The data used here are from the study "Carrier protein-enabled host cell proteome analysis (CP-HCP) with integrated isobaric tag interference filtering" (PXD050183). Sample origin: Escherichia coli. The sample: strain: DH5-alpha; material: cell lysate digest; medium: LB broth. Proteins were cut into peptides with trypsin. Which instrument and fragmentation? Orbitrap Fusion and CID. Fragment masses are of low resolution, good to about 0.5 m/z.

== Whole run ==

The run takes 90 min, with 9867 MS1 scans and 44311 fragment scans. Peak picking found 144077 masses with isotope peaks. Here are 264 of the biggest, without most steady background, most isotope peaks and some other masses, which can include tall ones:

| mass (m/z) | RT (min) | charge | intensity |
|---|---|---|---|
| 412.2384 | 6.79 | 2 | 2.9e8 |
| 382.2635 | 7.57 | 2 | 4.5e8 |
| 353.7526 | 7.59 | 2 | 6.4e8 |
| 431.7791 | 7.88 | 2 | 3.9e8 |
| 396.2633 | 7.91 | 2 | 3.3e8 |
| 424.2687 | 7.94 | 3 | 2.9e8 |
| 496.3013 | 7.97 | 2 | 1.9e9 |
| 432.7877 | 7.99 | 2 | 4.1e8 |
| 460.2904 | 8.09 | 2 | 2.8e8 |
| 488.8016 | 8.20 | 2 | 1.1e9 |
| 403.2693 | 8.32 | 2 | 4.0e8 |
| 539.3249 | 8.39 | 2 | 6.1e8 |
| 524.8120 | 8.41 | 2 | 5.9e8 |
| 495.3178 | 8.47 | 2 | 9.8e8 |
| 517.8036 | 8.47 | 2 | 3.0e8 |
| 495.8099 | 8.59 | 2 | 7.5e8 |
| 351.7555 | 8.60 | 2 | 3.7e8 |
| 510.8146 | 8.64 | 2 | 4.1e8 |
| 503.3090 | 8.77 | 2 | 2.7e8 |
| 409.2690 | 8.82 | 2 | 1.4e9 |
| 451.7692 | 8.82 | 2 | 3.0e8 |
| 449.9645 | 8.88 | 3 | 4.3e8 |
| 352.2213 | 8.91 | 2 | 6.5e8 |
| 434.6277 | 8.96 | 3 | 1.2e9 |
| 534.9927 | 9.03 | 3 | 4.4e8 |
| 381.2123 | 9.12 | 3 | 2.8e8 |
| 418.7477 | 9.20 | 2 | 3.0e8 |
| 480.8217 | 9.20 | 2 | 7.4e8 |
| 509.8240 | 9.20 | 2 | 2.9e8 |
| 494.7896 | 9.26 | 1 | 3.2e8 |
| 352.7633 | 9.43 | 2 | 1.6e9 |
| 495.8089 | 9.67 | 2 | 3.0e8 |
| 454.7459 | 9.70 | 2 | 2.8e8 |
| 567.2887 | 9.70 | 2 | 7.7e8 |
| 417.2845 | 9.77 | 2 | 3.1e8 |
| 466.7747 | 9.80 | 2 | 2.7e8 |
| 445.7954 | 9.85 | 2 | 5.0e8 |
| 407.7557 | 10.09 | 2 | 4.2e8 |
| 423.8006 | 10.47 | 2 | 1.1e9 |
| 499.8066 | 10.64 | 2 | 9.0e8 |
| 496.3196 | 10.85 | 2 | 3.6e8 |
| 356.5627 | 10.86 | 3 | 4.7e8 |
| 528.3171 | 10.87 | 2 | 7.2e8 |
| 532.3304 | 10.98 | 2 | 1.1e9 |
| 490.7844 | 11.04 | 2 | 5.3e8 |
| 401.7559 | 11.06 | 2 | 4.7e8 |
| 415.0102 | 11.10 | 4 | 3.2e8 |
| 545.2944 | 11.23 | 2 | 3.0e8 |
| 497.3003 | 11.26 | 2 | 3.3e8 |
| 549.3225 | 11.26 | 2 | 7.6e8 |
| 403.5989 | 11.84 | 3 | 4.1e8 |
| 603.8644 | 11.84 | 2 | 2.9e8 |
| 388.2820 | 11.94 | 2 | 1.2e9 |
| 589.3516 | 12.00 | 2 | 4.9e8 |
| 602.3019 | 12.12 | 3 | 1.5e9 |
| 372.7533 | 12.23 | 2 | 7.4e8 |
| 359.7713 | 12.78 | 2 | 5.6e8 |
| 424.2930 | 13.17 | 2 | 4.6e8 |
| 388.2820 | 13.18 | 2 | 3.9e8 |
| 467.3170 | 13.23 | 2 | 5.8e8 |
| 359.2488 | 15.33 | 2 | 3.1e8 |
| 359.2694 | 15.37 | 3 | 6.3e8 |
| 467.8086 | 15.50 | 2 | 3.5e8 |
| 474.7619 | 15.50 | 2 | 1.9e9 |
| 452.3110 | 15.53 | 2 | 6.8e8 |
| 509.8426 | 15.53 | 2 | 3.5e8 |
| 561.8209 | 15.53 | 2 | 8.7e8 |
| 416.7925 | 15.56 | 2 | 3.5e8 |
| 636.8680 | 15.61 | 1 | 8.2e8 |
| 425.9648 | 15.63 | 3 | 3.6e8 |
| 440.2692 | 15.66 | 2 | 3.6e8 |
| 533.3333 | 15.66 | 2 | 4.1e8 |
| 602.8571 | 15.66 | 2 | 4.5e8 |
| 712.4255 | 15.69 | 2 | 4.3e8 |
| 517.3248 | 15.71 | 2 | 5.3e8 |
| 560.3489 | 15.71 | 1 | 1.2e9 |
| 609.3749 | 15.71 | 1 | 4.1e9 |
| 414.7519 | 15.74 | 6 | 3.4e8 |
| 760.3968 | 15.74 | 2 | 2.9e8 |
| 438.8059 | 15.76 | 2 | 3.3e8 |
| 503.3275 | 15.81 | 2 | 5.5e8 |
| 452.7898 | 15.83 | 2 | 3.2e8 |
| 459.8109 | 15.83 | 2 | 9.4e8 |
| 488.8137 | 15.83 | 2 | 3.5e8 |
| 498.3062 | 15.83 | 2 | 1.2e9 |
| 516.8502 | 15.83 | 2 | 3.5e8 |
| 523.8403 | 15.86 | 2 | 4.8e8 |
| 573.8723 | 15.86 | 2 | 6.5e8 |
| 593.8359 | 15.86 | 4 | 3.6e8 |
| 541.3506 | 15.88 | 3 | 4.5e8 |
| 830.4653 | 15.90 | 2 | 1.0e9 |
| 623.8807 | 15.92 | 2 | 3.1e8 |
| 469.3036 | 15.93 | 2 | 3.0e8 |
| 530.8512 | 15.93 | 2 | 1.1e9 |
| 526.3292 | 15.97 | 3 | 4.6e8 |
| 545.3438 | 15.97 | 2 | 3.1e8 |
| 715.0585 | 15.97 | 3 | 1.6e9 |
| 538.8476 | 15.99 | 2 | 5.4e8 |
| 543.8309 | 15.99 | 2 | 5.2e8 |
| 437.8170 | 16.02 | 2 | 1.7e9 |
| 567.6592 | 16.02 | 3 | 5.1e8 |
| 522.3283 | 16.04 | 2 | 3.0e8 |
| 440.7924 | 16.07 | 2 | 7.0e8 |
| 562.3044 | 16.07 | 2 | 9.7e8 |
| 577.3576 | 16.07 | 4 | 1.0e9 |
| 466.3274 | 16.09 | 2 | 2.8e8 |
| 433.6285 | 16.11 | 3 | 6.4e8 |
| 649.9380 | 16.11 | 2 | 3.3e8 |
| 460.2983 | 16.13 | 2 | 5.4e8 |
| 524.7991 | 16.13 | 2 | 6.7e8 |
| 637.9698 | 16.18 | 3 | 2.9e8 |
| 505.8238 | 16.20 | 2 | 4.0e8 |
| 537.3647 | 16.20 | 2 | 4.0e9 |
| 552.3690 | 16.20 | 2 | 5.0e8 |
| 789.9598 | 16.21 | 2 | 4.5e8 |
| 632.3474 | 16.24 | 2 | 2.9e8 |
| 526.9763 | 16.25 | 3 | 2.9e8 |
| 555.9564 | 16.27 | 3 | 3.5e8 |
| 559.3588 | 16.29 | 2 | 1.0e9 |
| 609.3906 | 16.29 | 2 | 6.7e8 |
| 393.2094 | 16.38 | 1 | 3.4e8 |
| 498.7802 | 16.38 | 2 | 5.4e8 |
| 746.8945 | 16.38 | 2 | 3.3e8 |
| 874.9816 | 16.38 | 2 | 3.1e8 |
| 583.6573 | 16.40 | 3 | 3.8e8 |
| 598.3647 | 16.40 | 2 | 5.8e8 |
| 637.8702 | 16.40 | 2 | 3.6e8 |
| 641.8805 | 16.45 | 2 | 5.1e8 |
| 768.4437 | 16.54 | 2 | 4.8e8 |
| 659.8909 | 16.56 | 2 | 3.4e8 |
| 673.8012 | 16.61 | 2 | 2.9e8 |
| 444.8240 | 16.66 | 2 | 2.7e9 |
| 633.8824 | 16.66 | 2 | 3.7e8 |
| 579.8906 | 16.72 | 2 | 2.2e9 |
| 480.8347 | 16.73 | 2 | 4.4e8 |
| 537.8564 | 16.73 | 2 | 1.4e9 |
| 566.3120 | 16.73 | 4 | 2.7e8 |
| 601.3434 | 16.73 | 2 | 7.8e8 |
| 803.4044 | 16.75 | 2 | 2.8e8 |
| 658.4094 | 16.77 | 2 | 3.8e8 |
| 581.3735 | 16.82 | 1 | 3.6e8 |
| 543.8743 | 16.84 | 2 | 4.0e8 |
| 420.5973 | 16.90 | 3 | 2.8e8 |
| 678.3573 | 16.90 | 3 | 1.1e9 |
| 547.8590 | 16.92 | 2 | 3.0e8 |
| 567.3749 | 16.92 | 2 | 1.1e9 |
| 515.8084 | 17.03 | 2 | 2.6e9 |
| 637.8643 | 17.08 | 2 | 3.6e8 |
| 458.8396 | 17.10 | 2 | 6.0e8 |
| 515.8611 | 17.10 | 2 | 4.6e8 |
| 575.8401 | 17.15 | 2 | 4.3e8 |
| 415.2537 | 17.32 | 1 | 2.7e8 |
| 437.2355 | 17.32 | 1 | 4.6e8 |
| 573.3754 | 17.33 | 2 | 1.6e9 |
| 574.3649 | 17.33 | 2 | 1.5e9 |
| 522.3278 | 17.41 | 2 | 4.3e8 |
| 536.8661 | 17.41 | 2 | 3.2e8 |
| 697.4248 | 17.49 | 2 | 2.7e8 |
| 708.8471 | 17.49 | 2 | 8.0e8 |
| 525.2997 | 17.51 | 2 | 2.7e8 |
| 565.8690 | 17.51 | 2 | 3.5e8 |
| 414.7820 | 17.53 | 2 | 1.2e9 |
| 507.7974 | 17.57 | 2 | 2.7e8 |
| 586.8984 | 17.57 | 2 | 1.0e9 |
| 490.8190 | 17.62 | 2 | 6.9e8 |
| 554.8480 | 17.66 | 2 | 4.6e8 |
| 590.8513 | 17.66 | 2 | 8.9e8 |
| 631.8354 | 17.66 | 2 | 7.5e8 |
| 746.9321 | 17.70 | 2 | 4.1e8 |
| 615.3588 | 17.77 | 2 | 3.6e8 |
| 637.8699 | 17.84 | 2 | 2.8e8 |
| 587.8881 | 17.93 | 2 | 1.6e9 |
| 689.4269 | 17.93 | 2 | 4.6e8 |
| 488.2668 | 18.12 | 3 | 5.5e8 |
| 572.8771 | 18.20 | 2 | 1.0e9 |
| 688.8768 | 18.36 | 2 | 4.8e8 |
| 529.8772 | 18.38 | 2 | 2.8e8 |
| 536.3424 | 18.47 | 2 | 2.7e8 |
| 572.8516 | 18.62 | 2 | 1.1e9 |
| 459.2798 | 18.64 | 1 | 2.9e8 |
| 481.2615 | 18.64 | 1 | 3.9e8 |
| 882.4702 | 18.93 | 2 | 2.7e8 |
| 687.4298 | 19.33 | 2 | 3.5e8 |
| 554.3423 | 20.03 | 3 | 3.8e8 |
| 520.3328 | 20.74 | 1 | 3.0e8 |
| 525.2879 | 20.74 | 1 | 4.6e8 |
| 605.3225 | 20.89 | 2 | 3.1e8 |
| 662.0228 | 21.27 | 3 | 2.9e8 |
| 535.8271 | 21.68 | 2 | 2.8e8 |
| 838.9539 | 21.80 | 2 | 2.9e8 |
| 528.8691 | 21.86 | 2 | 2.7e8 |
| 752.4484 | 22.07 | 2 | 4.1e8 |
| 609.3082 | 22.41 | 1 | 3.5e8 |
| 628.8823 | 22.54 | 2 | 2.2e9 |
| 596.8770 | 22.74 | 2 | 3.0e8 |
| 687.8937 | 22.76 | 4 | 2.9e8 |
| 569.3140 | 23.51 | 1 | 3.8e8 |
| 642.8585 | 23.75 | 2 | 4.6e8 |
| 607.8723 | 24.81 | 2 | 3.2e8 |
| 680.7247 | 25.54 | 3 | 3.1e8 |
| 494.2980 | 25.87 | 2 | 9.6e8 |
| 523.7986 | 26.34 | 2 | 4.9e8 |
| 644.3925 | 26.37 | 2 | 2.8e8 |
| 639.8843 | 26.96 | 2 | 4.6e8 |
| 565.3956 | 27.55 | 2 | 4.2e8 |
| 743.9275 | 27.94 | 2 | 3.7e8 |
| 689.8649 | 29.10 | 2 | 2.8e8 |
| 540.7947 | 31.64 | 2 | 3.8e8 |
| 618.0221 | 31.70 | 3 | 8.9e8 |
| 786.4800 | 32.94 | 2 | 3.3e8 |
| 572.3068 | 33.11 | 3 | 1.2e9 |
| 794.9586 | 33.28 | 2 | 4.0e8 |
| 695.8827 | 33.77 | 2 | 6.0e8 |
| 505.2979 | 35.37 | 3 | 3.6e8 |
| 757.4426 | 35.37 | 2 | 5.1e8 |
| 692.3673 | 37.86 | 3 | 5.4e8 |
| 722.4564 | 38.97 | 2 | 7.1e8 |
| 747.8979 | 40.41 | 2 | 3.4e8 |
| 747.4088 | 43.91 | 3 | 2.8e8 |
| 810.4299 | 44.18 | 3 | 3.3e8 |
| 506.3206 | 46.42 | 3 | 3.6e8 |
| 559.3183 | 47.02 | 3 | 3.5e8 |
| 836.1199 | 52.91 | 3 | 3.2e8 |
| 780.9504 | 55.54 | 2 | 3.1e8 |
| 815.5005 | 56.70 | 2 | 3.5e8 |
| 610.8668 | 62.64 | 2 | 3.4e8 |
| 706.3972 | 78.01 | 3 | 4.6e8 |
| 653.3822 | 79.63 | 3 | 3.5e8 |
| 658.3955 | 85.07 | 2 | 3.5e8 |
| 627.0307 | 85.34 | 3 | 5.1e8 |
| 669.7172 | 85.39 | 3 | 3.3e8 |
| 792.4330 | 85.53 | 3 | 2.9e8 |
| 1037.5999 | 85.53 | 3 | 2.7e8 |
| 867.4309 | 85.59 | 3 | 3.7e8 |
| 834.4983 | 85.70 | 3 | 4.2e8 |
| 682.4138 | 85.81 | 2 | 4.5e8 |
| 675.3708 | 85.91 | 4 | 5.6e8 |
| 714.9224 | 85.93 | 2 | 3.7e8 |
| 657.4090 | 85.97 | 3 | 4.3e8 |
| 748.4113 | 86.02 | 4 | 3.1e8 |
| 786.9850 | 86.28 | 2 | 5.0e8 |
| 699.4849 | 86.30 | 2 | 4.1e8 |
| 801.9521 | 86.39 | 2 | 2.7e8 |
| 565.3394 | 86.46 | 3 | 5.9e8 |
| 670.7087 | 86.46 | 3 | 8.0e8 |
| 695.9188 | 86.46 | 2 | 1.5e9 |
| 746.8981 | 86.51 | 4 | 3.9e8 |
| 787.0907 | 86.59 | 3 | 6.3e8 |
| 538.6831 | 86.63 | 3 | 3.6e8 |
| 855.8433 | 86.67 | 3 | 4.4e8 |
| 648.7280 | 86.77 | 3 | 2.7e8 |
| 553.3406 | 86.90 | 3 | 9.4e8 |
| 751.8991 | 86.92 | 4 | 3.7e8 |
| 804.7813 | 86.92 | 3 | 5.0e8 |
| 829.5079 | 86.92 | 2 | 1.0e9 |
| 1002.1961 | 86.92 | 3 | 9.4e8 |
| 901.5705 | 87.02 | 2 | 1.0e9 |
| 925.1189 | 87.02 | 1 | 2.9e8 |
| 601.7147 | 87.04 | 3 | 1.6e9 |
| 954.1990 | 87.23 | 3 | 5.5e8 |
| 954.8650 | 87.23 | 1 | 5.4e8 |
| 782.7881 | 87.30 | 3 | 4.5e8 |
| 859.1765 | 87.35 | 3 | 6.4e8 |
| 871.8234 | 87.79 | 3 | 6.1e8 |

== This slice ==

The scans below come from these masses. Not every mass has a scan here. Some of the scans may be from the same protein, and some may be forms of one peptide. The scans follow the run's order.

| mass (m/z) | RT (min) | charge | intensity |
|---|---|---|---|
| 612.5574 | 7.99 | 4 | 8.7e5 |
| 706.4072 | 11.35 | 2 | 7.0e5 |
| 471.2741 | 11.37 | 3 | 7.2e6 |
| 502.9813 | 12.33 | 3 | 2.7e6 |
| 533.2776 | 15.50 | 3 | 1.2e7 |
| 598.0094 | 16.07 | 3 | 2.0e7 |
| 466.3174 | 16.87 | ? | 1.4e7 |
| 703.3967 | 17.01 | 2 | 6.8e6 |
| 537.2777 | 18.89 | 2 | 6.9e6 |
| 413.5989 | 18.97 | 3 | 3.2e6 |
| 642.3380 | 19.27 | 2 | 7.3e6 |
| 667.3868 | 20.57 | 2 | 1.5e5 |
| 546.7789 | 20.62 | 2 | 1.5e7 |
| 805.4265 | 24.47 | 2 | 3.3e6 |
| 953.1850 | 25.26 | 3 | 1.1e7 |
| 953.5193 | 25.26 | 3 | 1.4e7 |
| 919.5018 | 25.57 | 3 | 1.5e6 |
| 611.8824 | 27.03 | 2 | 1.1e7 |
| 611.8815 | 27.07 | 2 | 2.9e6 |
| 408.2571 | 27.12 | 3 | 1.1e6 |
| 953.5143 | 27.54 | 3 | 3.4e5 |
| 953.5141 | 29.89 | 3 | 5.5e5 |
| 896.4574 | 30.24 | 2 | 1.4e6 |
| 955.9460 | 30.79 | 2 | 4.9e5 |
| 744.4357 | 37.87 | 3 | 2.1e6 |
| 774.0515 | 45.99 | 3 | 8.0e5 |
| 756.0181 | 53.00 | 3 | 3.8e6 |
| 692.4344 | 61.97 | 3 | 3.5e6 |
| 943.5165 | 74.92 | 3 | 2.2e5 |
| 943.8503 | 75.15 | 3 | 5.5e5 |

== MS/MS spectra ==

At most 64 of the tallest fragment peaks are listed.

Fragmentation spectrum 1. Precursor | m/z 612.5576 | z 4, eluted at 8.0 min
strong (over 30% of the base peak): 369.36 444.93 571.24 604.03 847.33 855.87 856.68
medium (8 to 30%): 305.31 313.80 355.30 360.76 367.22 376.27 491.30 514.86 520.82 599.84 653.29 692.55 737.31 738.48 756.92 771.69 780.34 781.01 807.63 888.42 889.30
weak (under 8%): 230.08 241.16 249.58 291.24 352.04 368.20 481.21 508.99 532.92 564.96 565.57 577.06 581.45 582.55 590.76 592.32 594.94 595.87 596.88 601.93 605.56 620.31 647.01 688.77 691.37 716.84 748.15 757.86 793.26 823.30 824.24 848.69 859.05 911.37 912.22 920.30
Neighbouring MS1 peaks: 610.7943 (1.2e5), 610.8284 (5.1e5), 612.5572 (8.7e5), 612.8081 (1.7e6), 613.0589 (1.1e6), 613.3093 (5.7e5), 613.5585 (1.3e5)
Candidate: [TMT6plex]-HNQQPTETEHQPGNEDK[TMT6plex]
Reliability: 99%
Fragment ions: b3^2 305.31, b1 367.22, b4^2 369.36, y1 376.27, y6^2 444.93, b2 481.21, y2 491.30, b11^3 520.82, y13^3 571.24, b3-17 592.32, y3 620.31, b15^3 653.29, y10^2 692.55, b4 737.31, b4 M+1 738.48, y11^2 756.92, b11^2 780.34, y12^2 807.63, y13^2 855.87, y6 888.42, y6 M+1 889.30

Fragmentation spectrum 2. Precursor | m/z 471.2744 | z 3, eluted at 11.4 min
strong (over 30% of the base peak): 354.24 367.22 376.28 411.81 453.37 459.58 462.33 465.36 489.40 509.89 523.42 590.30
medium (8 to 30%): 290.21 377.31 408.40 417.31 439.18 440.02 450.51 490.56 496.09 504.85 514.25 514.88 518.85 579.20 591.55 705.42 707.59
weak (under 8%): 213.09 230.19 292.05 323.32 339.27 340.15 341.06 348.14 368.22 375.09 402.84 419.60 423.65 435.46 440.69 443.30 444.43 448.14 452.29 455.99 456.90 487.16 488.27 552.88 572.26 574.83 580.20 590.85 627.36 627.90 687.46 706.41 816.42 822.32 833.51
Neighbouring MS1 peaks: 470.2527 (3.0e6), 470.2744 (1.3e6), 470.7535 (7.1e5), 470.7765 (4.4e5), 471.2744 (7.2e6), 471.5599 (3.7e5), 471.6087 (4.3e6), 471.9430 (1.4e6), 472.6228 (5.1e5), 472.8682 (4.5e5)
Candidate: [TMT6plex]-HPDQDTLK[TMT6plex]
Reliability: 99%
Fragment ions: b3^2 290.21, a1 339.27, b4^2 354.24, b1 367.22, b1 M+1 368.22, y1 376.28, y1 M+1 377.31, y5-18^2 408.40, b5^2 411.81, y5^2 417.31, b6-18^2 453.37, b6^2 462.33, precursor-18^3 465.36, y2 489.40, y2 M+1 490.56, b7-18^2 509.89, y7-18^2 514.25, b7^2 518.85, y7^2 523.42, b3 579.20, b3 M+1 580.20, y3 590.30, y4-18 687.46, y4 705.42, y4 M+1 706.41, b5 822.32, y5 833.51

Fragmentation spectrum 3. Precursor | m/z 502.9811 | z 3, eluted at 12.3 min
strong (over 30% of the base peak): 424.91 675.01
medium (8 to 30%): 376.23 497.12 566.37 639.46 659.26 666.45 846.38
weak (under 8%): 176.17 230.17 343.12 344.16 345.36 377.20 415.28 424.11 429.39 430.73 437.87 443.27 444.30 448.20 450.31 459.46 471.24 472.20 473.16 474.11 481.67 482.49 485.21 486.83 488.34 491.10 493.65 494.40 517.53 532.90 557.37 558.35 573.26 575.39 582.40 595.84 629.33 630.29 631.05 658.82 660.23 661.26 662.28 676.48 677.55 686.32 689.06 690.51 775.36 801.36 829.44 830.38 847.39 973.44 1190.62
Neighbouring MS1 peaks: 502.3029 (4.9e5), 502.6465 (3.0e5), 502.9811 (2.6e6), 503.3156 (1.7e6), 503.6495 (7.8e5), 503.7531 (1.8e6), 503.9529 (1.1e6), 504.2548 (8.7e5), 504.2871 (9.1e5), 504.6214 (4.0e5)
Candidate: [TMT6plex]-NVTDK[TMT6plex]DK[TMT6plex]
Reliability: 90%
Fragment ions: b1 344.16, y1 376.23, y1 M+1 377.20, y3^2 424.91, b2 443.27, y4^2 482.49, y2 491.10, precursor-18^3 497.12, y5^2 532.90, b6-18^2 557.37, b6^2 566.37, y6^2 582.40, b4 659.26, b4 M+1 660.23

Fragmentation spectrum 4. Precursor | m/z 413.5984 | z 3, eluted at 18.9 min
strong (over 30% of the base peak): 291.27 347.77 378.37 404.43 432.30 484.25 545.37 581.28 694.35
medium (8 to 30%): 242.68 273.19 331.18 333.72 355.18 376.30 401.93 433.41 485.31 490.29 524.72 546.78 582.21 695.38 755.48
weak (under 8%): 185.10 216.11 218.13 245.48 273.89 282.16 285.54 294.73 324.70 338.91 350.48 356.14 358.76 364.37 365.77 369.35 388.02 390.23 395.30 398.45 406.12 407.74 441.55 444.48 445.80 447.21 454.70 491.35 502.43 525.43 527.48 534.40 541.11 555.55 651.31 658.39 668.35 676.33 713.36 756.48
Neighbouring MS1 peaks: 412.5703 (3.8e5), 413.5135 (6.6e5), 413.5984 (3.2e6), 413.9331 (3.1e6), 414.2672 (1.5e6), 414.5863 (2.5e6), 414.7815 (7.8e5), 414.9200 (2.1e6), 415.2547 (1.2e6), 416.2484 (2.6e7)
Candidate: [TMT6plex]-TLHILGSLR
Reliability: 95%
Fragment ions: y5^2 273.19, b3^2 291.27, b1 331.18, b4^2 347.77, b5^2 404.43, y4 432.30, y4 M+1 433.41, y5 545.37, b3 581.28, b3 M+1 582.21, y6 658.39, b4 694.35, b4 M+1 695.38

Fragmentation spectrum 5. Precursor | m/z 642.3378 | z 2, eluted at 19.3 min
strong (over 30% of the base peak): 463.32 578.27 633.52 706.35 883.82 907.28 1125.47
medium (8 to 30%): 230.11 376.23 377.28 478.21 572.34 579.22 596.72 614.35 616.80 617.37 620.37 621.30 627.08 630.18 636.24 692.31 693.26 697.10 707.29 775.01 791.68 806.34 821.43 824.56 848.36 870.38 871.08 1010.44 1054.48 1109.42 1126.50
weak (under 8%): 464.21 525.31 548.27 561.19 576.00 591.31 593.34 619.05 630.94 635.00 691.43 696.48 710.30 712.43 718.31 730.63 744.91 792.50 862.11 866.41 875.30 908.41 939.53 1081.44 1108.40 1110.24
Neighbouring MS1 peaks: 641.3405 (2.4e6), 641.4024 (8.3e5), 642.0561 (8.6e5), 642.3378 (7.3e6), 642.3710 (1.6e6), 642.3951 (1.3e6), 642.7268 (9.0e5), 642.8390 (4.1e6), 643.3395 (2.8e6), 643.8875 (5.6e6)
Candidate: [TMT6plex]-FTIDC[Carbamidomethyl]SGVR
Reliability: 99%
Fragment ions: b2 478.21, y5-17 561.19, y5 578.27, y5 M+1 579.22, b3 591.31, precursor-18^2 633.52, y6 693.26, b4 706.35, b4 M+1 707.29, y7 806.34, b5-18 848.36, b5 866.41, y8 907.28, y8 M+1 908.41, b7 1010.44, a8 1081.44, b8 1109.42, b8 M+1 1110.24

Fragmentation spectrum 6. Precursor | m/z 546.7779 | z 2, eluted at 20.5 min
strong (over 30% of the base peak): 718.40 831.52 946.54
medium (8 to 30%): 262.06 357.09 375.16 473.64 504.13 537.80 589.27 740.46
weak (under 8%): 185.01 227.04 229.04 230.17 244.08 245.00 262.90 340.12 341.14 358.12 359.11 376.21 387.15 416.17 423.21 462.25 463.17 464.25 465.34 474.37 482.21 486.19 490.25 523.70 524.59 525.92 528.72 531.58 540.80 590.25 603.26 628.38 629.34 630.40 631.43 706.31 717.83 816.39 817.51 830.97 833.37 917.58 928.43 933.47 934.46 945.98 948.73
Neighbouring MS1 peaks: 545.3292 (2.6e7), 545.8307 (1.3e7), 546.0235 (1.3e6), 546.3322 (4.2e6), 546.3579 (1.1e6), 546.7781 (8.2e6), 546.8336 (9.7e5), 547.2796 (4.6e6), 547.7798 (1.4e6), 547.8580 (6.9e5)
Candidate: [TMT6plex]-EMVELDQ
Reliability: 99%
Fragment ions: y2-18 244.08, y2 262.06, y3-18 357.09, y3 375.16, y3 M+1 376.21, a2 462.25, y4-18 486.19, b2 490.25, y4 504.13, precursor-18^2 537.80, b3 589.27, b3 M+1 590.25, b4 718.40, b5 831.52, b6 946.54

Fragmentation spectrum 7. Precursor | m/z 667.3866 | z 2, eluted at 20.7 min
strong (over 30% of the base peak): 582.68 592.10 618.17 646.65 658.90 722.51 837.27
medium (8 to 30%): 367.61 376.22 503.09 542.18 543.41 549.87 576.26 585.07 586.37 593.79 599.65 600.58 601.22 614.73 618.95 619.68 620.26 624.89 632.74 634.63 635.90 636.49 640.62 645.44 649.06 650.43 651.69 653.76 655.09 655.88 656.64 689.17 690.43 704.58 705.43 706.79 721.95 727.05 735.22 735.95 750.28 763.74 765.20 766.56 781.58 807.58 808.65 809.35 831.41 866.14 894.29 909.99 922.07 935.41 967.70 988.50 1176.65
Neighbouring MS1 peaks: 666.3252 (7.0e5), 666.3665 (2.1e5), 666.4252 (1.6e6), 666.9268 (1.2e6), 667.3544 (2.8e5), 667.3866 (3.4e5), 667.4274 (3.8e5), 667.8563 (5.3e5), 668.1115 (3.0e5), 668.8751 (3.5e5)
Candidate: no peptide assigned

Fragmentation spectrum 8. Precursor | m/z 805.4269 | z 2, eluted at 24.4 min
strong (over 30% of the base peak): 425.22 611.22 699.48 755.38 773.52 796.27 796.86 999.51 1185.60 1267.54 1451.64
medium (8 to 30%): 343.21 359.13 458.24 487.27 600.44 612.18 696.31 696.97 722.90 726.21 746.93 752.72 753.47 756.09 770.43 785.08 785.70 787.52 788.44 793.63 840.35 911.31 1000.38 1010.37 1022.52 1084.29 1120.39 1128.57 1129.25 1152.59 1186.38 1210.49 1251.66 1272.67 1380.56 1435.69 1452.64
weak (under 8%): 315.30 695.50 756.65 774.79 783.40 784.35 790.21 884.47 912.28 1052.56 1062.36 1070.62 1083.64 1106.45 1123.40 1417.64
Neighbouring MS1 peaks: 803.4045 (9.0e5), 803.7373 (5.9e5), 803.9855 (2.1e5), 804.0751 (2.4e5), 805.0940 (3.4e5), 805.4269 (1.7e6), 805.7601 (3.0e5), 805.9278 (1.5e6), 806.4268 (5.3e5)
Candidate: [TMT6plex]-IGSLVANDADSYR
Reliability: 99%
Fragment ions: a1 315.30, b1 343.21, y3 425.22, b3 487.27, b4 600.44, y5 611.22, y5 M+1 612.18, b5 699.48, y6 726.21, b6 770.43, precursor-18^2 796.86, y7 840.35, b7 884.47, y8 911.31, y8 M+1 912.28, b8 999.51, b8 M+1 1000.38, y9 1010.37, b9-18 1052.56, b9 1070.62, y10-17 1106.45, y10 1123.40, b10 1185.60, y11 1210.49, y12 1267.54, b11 1272.67, b12-18 1417.64, b12 1435.69

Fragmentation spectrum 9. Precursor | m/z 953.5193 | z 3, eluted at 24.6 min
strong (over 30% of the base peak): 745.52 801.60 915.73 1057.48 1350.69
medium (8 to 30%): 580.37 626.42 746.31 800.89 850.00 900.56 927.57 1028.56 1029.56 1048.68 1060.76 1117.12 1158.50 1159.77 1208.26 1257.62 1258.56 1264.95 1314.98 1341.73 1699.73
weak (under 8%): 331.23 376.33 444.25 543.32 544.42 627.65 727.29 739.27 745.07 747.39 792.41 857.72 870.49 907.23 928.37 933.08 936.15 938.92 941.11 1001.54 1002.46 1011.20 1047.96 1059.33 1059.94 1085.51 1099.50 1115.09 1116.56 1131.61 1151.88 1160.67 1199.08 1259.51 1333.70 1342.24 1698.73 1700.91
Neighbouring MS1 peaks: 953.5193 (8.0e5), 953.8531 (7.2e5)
Candidate: [TMT6plex]-TIVSDGK[TMT6plex]PQTDNDTGMISYK[TMT6plex] at M+1
Reliability: 55%
Lower-ranked matches: [TMT6plex]-TIVSDGK[TMT6plex]PQTDN[Deamidated]DTGMISYK[TMT6plex], 30%
Fragment ions (top candidate): b1 331.23, y1 376.33, b2 444.25, b3 543.32, b7^2 580.37, y3 626.42, b5 745.52, b11^2 800.89, y12^2 801.60, y13^2 850.00, y5 870.49, b13^2 915.73, y6 927.57, y7 1028.56, y7 M+1 1029.56, y15^2 1057.48, b17^2 1116.56, y17^2 1158.50, b7 1159.77, b7 M+1 1160.67, y9 1257.62, y9 M+1 1258.56, y13 1698.73

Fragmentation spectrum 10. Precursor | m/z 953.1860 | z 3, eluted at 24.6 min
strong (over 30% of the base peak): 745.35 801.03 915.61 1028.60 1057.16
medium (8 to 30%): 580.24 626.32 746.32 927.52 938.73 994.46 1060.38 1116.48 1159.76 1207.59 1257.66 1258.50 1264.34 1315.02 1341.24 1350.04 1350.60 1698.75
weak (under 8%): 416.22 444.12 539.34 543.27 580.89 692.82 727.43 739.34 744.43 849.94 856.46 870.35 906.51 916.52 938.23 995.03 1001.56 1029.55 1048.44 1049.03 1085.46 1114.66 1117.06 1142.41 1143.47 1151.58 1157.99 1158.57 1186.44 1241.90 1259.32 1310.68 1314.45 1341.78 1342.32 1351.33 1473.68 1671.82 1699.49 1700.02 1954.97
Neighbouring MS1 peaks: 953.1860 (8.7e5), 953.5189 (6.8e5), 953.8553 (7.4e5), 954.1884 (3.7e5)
Candidate: [TMT6plex]-TIVSDGK[TMT6plex]PQTDNDTGMISYK[TMT6plex]
Reliability: 99%
Fragment ions: a2 416.22, b2 444.12, y2 539.34, b3 543.27, b7^2 580.24, y3 626.32, b9^2 692.82, b5-18 727.43, y4 739.34, b5 745.35, b5 M+1 746.32, b11^2 801.03, y13^2 849.94, y5 870.35, b13-18^2 906.51, b13^2 915.61, y6 927.52, b15^2 994.46, y7 1028.60, y7 M+1 1029.55, y15^2 1057.16, b16^2 1060.38, y16^2 1114.66, b17^2 1116.48, y17^2 1157.99, b7 1159.76, y18^2 1207.59, b19^2 1241.90, y9 1257.66, y9 M+1 1258.50, y19^2 1264.34, y11 1473.68, y13 1698.75

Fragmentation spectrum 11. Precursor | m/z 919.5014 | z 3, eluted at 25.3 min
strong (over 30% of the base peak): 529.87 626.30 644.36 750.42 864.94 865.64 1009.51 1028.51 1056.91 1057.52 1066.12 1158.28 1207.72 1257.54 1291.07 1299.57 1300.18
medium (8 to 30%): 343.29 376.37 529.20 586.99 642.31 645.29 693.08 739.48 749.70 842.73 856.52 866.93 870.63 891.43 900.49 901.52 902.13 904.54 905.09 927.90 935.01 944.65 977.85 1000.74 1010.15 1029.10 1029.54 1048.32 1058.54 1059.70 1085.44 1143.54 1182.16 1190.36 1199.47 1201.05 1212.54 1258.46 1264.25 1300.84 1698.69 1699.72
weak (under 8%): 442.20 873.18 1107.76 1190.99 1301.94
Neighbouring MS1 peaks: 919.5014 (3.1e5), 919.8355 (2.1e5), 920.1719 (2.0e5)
Relative to scan 10, the neutral mass is about 101.05 Da lighter. Shared peaks include that scan's y3, y4, y7, y9, y13, y15^2, y17^2 and y18^2. Moved by the same mass, divided by the ion's charge: that scan's b2 to 343.29 (b1 here), b3 to 442.20 (b2 here), b5 to 644.36 (b4 here), b7^2 to 529.87 (b6^2 here), b9^2 to 642.31 (b8^2 here).
Candidate: [TMT6plex]-IVSDGK[TMT6plex]PQTDNDTGMISYK[TMT6plex]
Reliability: 99%
Fragment ions: b1 343.29, b2 442.20, b3 529.20, b6^2 529.87, y3 626.30, b8^2 642.31, b4 644.36, b4 M+1 645.29, b9^2 693.08, y4 739.48, b10^2 750.42, b12^2 864.94, b14-18^2 935.01, b15^2 1009.51, y7 1028.51, y15^2 1056.91, b16^2 1066.12, y8 1143.54, y17^2 1158.28, b18-18^2 1182.16, b18^2 1190.99, y18^2 1207.72, y9 1257.54, y9 M+1 1258.46, y13 1698.69, y13 M+1 1699.72

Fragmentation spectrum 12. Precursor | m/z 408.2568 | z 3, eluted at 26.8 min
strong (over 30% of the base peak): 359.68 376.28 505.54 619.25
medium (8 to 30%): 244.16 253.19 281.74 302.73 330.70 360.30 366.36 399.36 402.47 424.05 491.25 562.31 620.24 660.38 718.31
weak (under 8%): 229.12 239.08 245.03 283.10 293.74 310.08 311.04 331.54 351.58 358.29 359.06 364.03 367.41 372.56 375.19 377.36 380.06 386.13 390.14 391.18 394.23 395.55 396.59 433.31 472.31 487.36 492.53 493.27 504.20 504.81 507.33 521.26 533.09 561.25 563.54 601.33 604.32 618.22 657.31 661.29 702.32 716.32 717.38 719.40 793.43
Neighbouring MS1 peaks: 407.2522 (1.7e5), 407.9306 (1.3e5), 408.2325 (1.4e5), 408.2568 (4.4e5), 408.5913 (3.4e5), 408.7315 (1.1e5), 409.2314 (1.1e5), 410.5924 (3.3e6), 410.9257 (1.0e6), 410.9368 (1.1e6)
Candidate: [TMT6plex]-FQVNAGK[TMT6plex] at M+1
Reliability: 90%
Lower-ranked matches: [TMT6plex]-AGFRGEK[TMT6plex], 10%
Fragment ions (top candidate): b3^2 302.73, b4^2 or y5^2 359.68, y1 376.28, b6^2 424.05, y2 433.31, b2 505.54, b3 604.32, y5 717.38, b4 718.31, b4 M+1 719.40

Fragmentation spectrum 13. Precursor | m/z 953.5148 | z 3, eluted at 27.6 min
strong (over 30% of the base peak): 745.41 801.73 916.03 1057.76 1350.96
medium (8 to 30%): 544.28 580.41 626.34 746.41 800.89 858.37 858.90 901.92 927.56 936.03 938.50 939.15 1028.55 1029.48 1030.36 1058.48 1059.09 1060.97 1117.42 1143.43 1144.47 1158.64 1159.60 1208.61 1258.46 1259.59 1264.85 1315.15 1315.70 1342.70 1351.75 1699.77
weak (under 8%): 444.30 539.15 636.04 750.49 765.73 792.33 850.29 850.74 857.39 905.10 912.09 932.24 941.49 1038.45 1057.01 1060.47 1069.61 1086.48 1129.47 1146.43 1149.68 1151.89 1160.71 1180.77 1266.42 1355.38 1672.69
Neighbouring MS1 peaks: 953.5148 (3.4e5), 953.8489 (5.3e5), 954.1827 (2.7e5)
Compared with scan 10, the neutral mass is about 0.99 Da heavier. Recurring here: scan 10's b5, b7^2, b11^2, b13^2, y3, y6, y7 and y13^2.
Candidate: [TMT6plex]-TIVSDGK[TMT6plex]PQTDN[Deamidated]DTGMISYK[TMT6plex]
Reliability: 95%
Fragment ions: b2 444.30, b7^2 580.41, y3 626.34, b5 745.41, b5 M+1 746.41, b11^2 800.89, y12^2 801.73, y13^2 850.29, b12^2 858.37, b13^2 916.03, y6 927.56, y7 1028.55, y7 M+1 1029.48, y15^2 1057.76, b16^2 1060.97, b17^2 1117.42, y8 1143.43, y8 M+1 1144.47, y17-18^2 1149.68, y17^2 1158.64, y9 1258.46, y9 M+1 1259.59, y19^2 1264.85, y13 1699.77

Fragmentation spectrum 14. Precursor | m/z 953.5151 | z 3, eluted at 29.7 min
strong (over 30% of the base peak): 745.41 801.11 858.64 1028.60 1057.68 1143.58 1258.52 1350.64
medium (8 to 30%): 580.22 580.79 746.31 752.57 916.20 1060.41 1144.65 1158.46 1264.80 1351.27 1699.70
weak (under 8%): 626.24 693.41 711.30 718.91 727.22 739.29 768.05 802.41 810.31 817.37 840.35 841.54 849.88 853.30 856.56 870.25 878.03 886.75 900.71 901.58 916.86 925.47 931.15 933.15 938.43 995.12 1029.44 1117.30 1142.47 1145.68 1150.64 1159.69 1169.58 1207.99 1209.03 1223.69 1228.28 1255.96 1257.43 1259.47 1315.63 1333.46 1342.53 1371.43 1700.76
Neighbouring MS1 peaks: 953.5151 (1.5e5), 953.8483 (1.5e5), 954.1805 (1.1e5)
The same precursor as scan 13, but 2 min later. The peaks in common include scan 13's y3, y7, y8, y9, y13, y15^2, y17^2 and y19^2.
Candidate: [TMT6plex]-TIVSDGK[TMT6plex]PQTDN[Deamidated]DTGMISYK[TMT6plex]
Reliability: 60%
Lower-ranked matches: [TMT6plex]-TIVSDGK[TMT6plex]PQ[Deamidated]TDNDTGMISYK[TMT6plex], 35%
Fragment ions (top candidate): b7^2 580.79, y3 626.24, y4 739.29, b5 745.41, b5 M+1 746.31, b11^2 801.11, b6 802.41, b12^2 858.64, b13^2 916.20, b15^2 995.12, y7 1028.60, y7 M+1 1029.44, y15^2 1057.68, b16^2 1060.41, b17^2 1117.30, y8 1143.58, y8 M+1 1144.65, y17^2 1158.46, y18^2 1207.99, y9 1258.52, y9 M+1 1259.47, y19^2 1264.80, y13 1699.70, y13 M+1 1700.76

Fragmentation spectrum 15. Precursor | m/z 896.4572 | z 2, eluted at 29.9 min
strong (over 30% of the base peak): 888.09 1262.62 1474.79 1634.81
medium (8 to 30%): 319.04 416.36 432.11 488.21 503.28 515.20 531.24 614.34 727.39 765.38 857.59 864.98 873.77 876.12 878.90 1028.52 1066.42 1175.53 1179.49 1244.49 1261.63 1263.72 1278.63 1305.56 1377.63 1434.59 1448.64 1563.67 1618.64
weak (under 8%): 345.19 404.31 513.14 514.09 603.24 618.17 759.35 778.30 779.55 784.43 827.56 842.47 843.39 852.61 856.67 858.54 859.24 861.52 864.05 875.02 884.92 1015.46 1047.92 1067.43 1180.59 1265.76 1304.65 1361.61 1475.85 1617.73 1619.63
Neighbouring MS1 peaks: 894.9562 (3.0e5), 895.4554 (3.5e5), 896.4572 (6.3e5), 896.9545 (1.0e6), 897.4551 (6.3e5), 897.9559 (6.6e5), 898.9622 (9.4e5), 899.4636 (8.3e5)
Candidate: [TMT6plex]-DSVPMTLSEDEIAR
Reliability: 90%
Fragment ions: b1 345.19, a2 404.31, b2 432.11, y4 488.21, a3 503.28, b3-18 513.14, b3 531.24, y5 603.24, b5 759.35, b6-18 842.47, b6-17 843.39, y9-18 1015.46, y11-17 1244.49, y11 1261.63, b10 1304.65, b13 1617.73

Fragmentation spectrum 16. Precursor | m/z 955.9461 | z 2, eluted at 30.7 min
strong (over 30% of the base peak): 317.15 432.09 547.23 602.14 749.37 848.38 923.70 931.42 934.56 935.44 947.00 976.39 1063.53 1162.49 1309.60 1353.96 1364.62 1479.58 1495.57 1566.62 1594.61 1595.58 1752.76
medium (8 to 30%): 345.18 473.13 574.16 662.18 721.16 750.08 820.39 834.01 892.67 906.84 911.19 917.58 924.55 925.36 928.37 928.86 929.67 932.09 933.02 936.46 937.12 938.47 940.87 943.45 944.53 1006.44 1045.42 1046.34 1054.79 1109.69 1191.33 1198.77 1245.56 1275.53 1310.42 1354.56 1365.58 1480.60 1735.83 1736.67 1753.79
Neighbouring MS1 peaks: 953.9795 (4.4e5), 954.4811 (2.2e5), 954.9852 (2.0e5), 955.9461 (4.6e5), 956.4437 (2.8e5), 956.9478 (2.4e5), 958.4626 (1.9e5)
Candidate: [TMT6plex]-DAGEFVQSWDDDAAR
Reliability: 99%
Fragment ions: y3 or a1 317.15, b1 345.18, y4 432.09, b3 473.13, y5 547.23, b4 602.14, y6 662.18, b5 749.37, a6 820.39, b6 or y7 848.38, y8 935.44, y8 M+1 936.46, precursor-18^2 947.00, b7 976.39, y9-18 or b8-18 1045.42, b8 or y9 1063.53, y10 1162.49, y11 1309.60, y11 M+1 1310.42, b10 1364.62, b10 M+1 1365.58, b11 1479.58, b11 M+1 1480.60, y13 1495.57, y14 1566.62, b12 1594.61, b12 M+1 1595.58, b14 1736.67

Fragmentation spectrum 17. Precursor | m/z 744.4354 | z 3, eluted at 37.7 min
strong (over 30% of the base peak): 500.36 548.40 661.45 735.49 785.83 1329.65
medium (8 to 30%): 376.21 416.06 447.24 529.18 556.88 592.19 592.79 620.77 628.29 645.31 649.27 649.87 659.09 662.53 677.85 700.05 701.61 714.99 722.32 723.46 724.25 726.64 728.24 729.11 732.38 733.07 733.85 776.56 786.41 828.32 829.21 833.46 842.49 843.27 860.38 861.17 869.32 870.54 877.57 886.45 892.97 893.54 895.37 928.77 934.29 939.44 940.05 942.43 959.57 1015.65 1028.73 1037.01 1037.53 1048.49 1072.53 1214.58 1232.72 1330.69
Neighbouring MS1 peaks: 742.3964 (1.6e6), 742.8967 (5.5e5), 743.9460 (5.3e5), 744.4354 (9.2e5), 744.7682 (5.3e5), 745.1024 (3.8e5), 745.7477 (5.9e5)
Candidate: [TMT6plex]-RGQTVLDLAGGTGDLTAK[TMT6plex]
Reliability: 99%
Fragment ions: y1 376.21, y2 447.24, b7^2 500.36, y3 548.40, b8^2 556.88, b11^2 649.87, y4 661.45, y4 M+1 662.53, b12^2 700.05, y5 776.56, b14^2 785.83, y6 833.46, b15^2 842.49, b16^2 892.97, b17^2 928.77, y9 1048.49, y11 1232.72

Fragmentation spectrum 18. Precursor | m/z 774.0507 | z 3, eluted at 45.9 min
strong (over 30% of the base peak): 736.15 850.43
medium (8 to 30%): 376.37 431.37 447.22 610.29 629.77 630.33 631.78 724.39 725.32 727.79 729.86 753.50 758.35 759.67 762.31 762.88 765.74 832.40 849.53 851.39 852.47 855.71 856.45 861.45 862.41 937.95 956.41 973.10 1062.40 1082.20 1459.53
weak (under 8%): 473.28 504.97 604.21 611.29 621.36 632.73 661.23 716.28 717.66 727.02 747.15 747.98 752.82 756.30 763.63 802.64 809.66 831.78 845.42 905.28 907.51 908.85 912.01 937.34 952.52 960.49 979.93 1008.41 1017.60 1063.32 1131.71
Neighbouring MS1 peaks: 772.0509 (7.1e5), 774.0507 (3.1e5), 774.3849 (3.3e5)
Candidate: [TMT6plex]-EGAFTDPDSYFHNYAK[TMT6plex]
Reliability: 99%
Fragment ions: y1 376.37, y5^2 431.37, y2 447.22, y6^2 504.97, y3 610.29, y3 M+1 611.29, y8^2 629.77, y4 724.39, y10-18^2 727.02, y10^2 736.15, b6-18 832.40, b6 850.43, b6 M+1 851.39, b13^2 855.71, y5 861.45, y5 M+1 862.41, b14^2 937.34, b15^2 973.10, y6 1008.41, b8 1062.40, b8 M+1 1063.32, b11 1459.53

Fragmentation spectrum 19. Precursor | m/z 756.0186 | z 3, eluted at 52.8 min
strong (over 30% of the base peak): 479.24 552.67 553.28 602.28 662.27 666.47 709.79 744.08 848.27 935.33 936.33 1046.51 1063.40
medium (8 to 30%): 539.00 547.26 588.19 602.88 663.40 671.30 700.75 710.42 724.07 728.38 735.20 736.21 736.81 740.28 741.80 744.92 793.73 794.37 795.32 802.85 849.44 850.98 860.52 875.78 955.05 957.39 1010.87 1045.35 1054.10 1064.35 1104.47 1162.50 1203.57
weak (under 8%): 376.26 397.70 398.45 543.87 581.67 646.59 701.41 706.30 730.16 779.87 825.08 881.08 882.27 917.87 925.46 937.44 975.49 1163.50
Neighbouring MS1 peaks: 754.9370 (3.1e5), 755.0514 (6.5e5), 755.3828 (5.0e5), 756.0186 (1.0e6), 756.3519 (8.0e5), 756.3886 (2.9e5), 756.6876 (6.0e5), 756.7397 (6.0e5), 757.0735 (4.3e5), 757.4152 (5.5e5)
Relative to scan 16, this peptide measures about 355.16 Da heavier. The peaks in common include scan 16's y5, y6, y8 and y10. Shifted by that mass: that scan's b4 to 957.39 (b7 here), b5 to 1104.47 (b8 here).
Candidate: [TMT6plex]-AHFDAGEFVQSWDDDAAR
Reliability: 99%
Fragment ions: b7^2 479.24, y5 547.26, b8^2 552.67, y10^2 581.67, b9^2 602.28, y6 662.27, y6 M+1 663.40, b10^2 666.47, b11^2 709.79, b12-17^2 or b12-18^2 794.37, b12^2 802.85, y7 848.27, y7 M+1 849.44, b13^2 860.52, b14^2 917.87, y8 935.33, y8 M+1 936.33, b7 957.39, b15^2 975.49, b16^2 1010.87, b17^2 1046.51, y9 1063.40, y9 M+1 1064.35, b8 1104.47, y10 1162.50, y10 M+1 1163.50, b9 1203.57

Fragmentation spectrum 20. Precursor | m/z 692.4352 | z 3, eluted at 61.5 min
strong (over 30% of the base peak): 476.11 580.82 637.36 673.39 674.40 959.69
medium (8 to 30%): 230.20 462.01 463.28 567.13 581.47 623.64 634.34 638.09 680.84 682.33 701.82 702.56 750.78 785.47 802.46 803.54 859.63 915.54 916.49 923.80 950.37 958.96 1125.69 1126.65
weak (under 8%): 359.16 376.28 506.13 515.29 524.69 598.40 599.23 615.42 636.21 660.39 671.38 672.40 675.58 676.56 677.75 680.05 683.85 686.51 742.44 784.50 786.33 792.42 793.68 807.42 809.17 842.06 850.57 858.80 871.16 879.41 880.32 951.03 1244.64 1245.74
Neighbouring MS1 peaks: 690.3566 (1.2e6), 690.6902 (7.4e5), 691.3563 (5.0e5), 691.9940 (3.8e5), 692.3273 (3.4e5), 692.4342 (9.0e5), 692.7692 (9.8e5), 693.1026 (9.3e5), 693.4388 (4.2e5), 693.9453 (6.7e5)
Candidate: [TMT6plex]-EFSK[TMT6plex]PIIEPLSK[TMT6plex]
Reliability: 99%
Fragment ions: b1 359.16, y1 376.28, y2 463.28, b4^2 476.11, b6^2 580.82, b7^2 637.36, y4 673.39, y4 M+1 674.40, b8^2 701.82, b9^2 750.78, y5-18 784.50, y10^2 or y5-17 785.47, y5 802.46, y5 M+1 803.54, y6 915.54, y6 M+1 916.49, y8 1125.69

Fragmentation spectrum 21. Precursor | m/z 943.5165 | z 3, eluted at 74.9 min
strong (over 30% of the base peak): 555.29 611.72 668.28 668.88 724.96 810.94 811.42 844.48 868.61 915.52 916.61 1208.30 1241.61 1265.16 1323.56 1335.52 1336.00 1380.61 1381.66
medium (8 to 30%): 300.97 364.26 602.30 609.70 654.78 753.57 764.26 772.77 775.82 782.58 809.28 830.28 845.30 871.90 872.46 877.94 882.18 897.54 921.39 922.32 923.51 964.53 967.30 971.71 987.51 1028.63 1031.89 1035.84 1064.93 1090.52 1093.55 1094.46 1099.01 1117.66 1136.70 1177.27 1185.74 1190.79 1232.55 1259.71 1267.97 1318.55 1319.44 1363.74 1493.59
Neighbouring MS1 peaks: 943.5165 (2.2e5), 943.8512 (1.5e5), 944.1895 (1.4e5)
Candidate: [TMT6plex]-APK[TMT6plex]PGAELLLGDDESINATMTAR
Reliability: 99%
Fragment ions: b1 300.97, b7^2 555.29, b8^2 611.72, b9^2 668.88, b10^2 724.96, b11^2 753.57, y7 764.26, b12^2 810.94, b13^2 868.61, y9 964.53, y20-18^2 1028.63, b17^2 1090.52, y10 1093.55, y10 M+1 1094.46, y11 1208.30, b20^2 1241.61, y22^2 1265.16, y12 1323.56, b9 1336.00, y13 1380.61, y13 M+1 1381.66, y14 1493.59

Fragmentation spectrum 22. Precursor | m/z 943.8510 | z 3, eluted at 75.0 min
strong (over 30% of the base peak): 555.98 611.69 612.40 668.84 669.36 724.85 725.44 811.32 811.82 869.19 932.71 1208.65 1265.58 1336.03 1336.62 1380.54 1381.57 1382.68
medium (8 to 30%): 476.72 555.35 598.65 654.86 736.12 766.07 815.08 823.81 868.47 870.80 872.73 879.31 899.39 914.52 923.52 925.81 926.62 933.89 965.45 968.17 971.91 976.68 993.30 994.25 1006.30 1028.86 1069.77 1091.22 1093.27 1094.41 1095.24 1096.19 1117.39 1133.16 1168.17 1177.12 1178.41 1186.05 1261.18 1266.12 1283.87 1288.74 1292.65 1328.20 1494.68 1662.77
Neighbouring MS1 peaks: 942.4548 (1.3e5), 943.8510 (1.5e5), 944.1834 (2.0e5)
Relative to scan 21, the neutral mass is about 1.00 Da heavier. The peaks in common include scan 21's b7^2, b8^2, b9, b9^2, b10^2, b12^2, b13^2 and y22^2.
Candidate: [TMT6plex]-APK[TMT6plex]PGAELLLGDDESIN[Deamidated]ATMTAR
Reliability: 70%
Lower-ranked matches: [TMT6plex]-APK[TMT6plex]PGAELLLGDDESINATMTAR at M+1, 10%
Fragment ions (top candidate): b7^2 555.35, b8^2 611.69, b9^2 668.84, b10^2 725.44, b12^2 811.32, y21^3 811.82, b13^2 868.47, y17^2 925.81, y9 965.45, b15^2 976.68, y10 1094.41, b19^2 1177.12, y22^2 1265.58, b21-18^2 1283.87, b21^2 1292.65, b22^2 1328.20, b9 1336.03, y13 1381.57, y13 M+1 1382.68, y14 1494.68

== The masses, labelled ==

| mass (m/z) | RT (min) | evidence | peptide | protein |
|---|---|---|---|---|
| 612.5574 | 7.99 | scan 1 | [TMT6plex]-HNQQPTETEHQPGNEDK[TMT6plex] | hyaA |
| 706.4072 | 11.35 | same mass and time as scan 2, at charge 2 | [TMT6plex]-HPDQDTLK[TMT6plex] | ubiE |
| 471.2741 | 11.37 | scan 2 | [TMT6plex]-HPDQDTLK[TMT6plex] | ubiE |
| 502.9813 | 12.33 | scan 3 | [TMT6plex]-NVTDK[TMT6plex]DK[TMT6plex] | ubiE |
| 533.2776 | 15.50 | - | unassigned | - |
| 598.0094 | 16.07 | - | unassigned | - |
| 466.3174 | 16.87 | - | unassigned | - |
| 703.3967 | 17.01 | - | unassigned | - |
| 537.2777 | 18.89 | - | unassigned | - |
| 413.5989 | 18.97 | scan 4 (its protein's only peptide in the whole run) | [TMT6plex]-TLHILGSLR | wcaM (rests on one peptide) |
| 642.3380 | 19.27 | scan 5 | [TMT6plex]-FTIDC[Carbamidomethyl]SGVR | ubiE |
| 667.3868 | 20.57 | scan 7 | unassigned | - |
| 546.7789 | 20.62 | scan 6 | [TMT6plex]-EMVELDQ | ygdI |
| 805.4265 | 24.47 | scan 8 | [TMT6plex]-IGSLVANDADSYR | ubiE |
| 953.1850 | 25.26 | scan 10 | [TMT6plex]-TIVSDGK[TMT6plex]PQTDNDTGMISYK[TMT6plex] | ygdI |
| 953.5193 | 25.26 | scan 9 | [TMT6plex]-TIVSDGK[TMT6plex]PQTDNDTGMISYK[TMT6plex] at M+1 (uncertain) | ygdI, if the peptide is right |
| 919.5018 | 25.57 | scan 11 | [TMT6plex]-IVSDGK[TMT6plex]PQTDNDTGMISYK[TMT6plex] | ygdI |
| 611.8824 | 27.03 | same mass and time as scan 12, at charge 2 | [TMT6plex]-FQVNAGK[TMT6plex] at M+1 | - |
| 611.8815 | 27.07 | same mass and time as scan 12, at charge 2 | [TMT6plex]-FQVNAGK[TMT6plex] at M+1 | - |
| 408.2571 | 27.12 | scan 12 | [TMT6plex]-FQVNAGK[TMT6plex] at M+1 | - |
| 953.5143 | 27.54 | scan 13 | [TMT6plex]-TIVSDGK[TMT6plex]PQTDN[Deamidated]DTGMISYK[TMT6plex] | ygdI |
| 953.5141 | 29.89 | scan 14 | [TMT6plex]-TIVSDGK[TMT6plex]PQTDN[Deamidated]DTGMISYK[TMT6plex] (site uncertain) | ygdI |
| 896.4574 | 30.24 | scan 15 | [TMT6plex]-DSVPMTLSEDEIAR | coaA |
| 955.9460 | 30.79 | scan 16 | [TMT6plex]-DAGEFVQSWDDDAAR | hyaA |
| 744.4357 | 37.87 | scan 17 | [TMT6plex]-RGQTVLDLAGGTGDLTAK[TMT6plex] | ubiE |
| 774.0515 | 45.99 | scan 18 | [TMT6plex]-EGAFTDPDSYFHNYAK[TMT6plex] | coaA |
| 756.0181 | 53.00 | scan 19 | [TMT6plex]-AHFDAGEFVQSWDDDAAR | hyaA |
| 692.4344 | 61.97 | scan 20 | [TMT6plex]-EFSK[TMT6plex]PIIEPLSK[TMT6plex] | ubiE |
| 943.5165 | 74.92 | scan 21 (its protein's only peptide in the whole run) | [TMT6plex]-APK[TMT6plex]PGAELLLGDDESINATMTAR | queA (rests on one peptide) |
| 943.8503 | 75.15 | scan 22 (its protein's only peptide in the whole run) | [TMT6plex]-APK[TMT6plex]PGAELLLGDDESIN[Deamidated]ATMTAR (uncertain) | queA, if the peptide is right (rests on one peptide) |

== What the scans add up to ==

- Scans 1, 16 and 19: 3 peptides of Hydrogenase-1 small chain (hyaA, P69739). These scans cover residues 239-256 and 354-370 of its 372 residues.
- Scans 2, 3, 5, 8, 17 and 20: 6 peptides of Ubiquinone/menaquinone biosynthesis C-methyltransferase UbiE (ubiE, P0A888). These scans cover residues 54-80, 145-151, 170-181, 194-206 and 215-222 of its 251 residues.
- Scans 6, 10, 11, 13 and 14: 3 peptides of Uncharacterized lipoprotein YgdI (ygdI, P65292). These scans cover residues 34-53 and 69-75 of its 75 residues. Scan 9 may belong here too.
- Scans 15 and 18: 2 peptides of Pantothenate kinase (coaA, P0A6I5). These scans cover residues 25-38 and 249-264 of its 316 residues.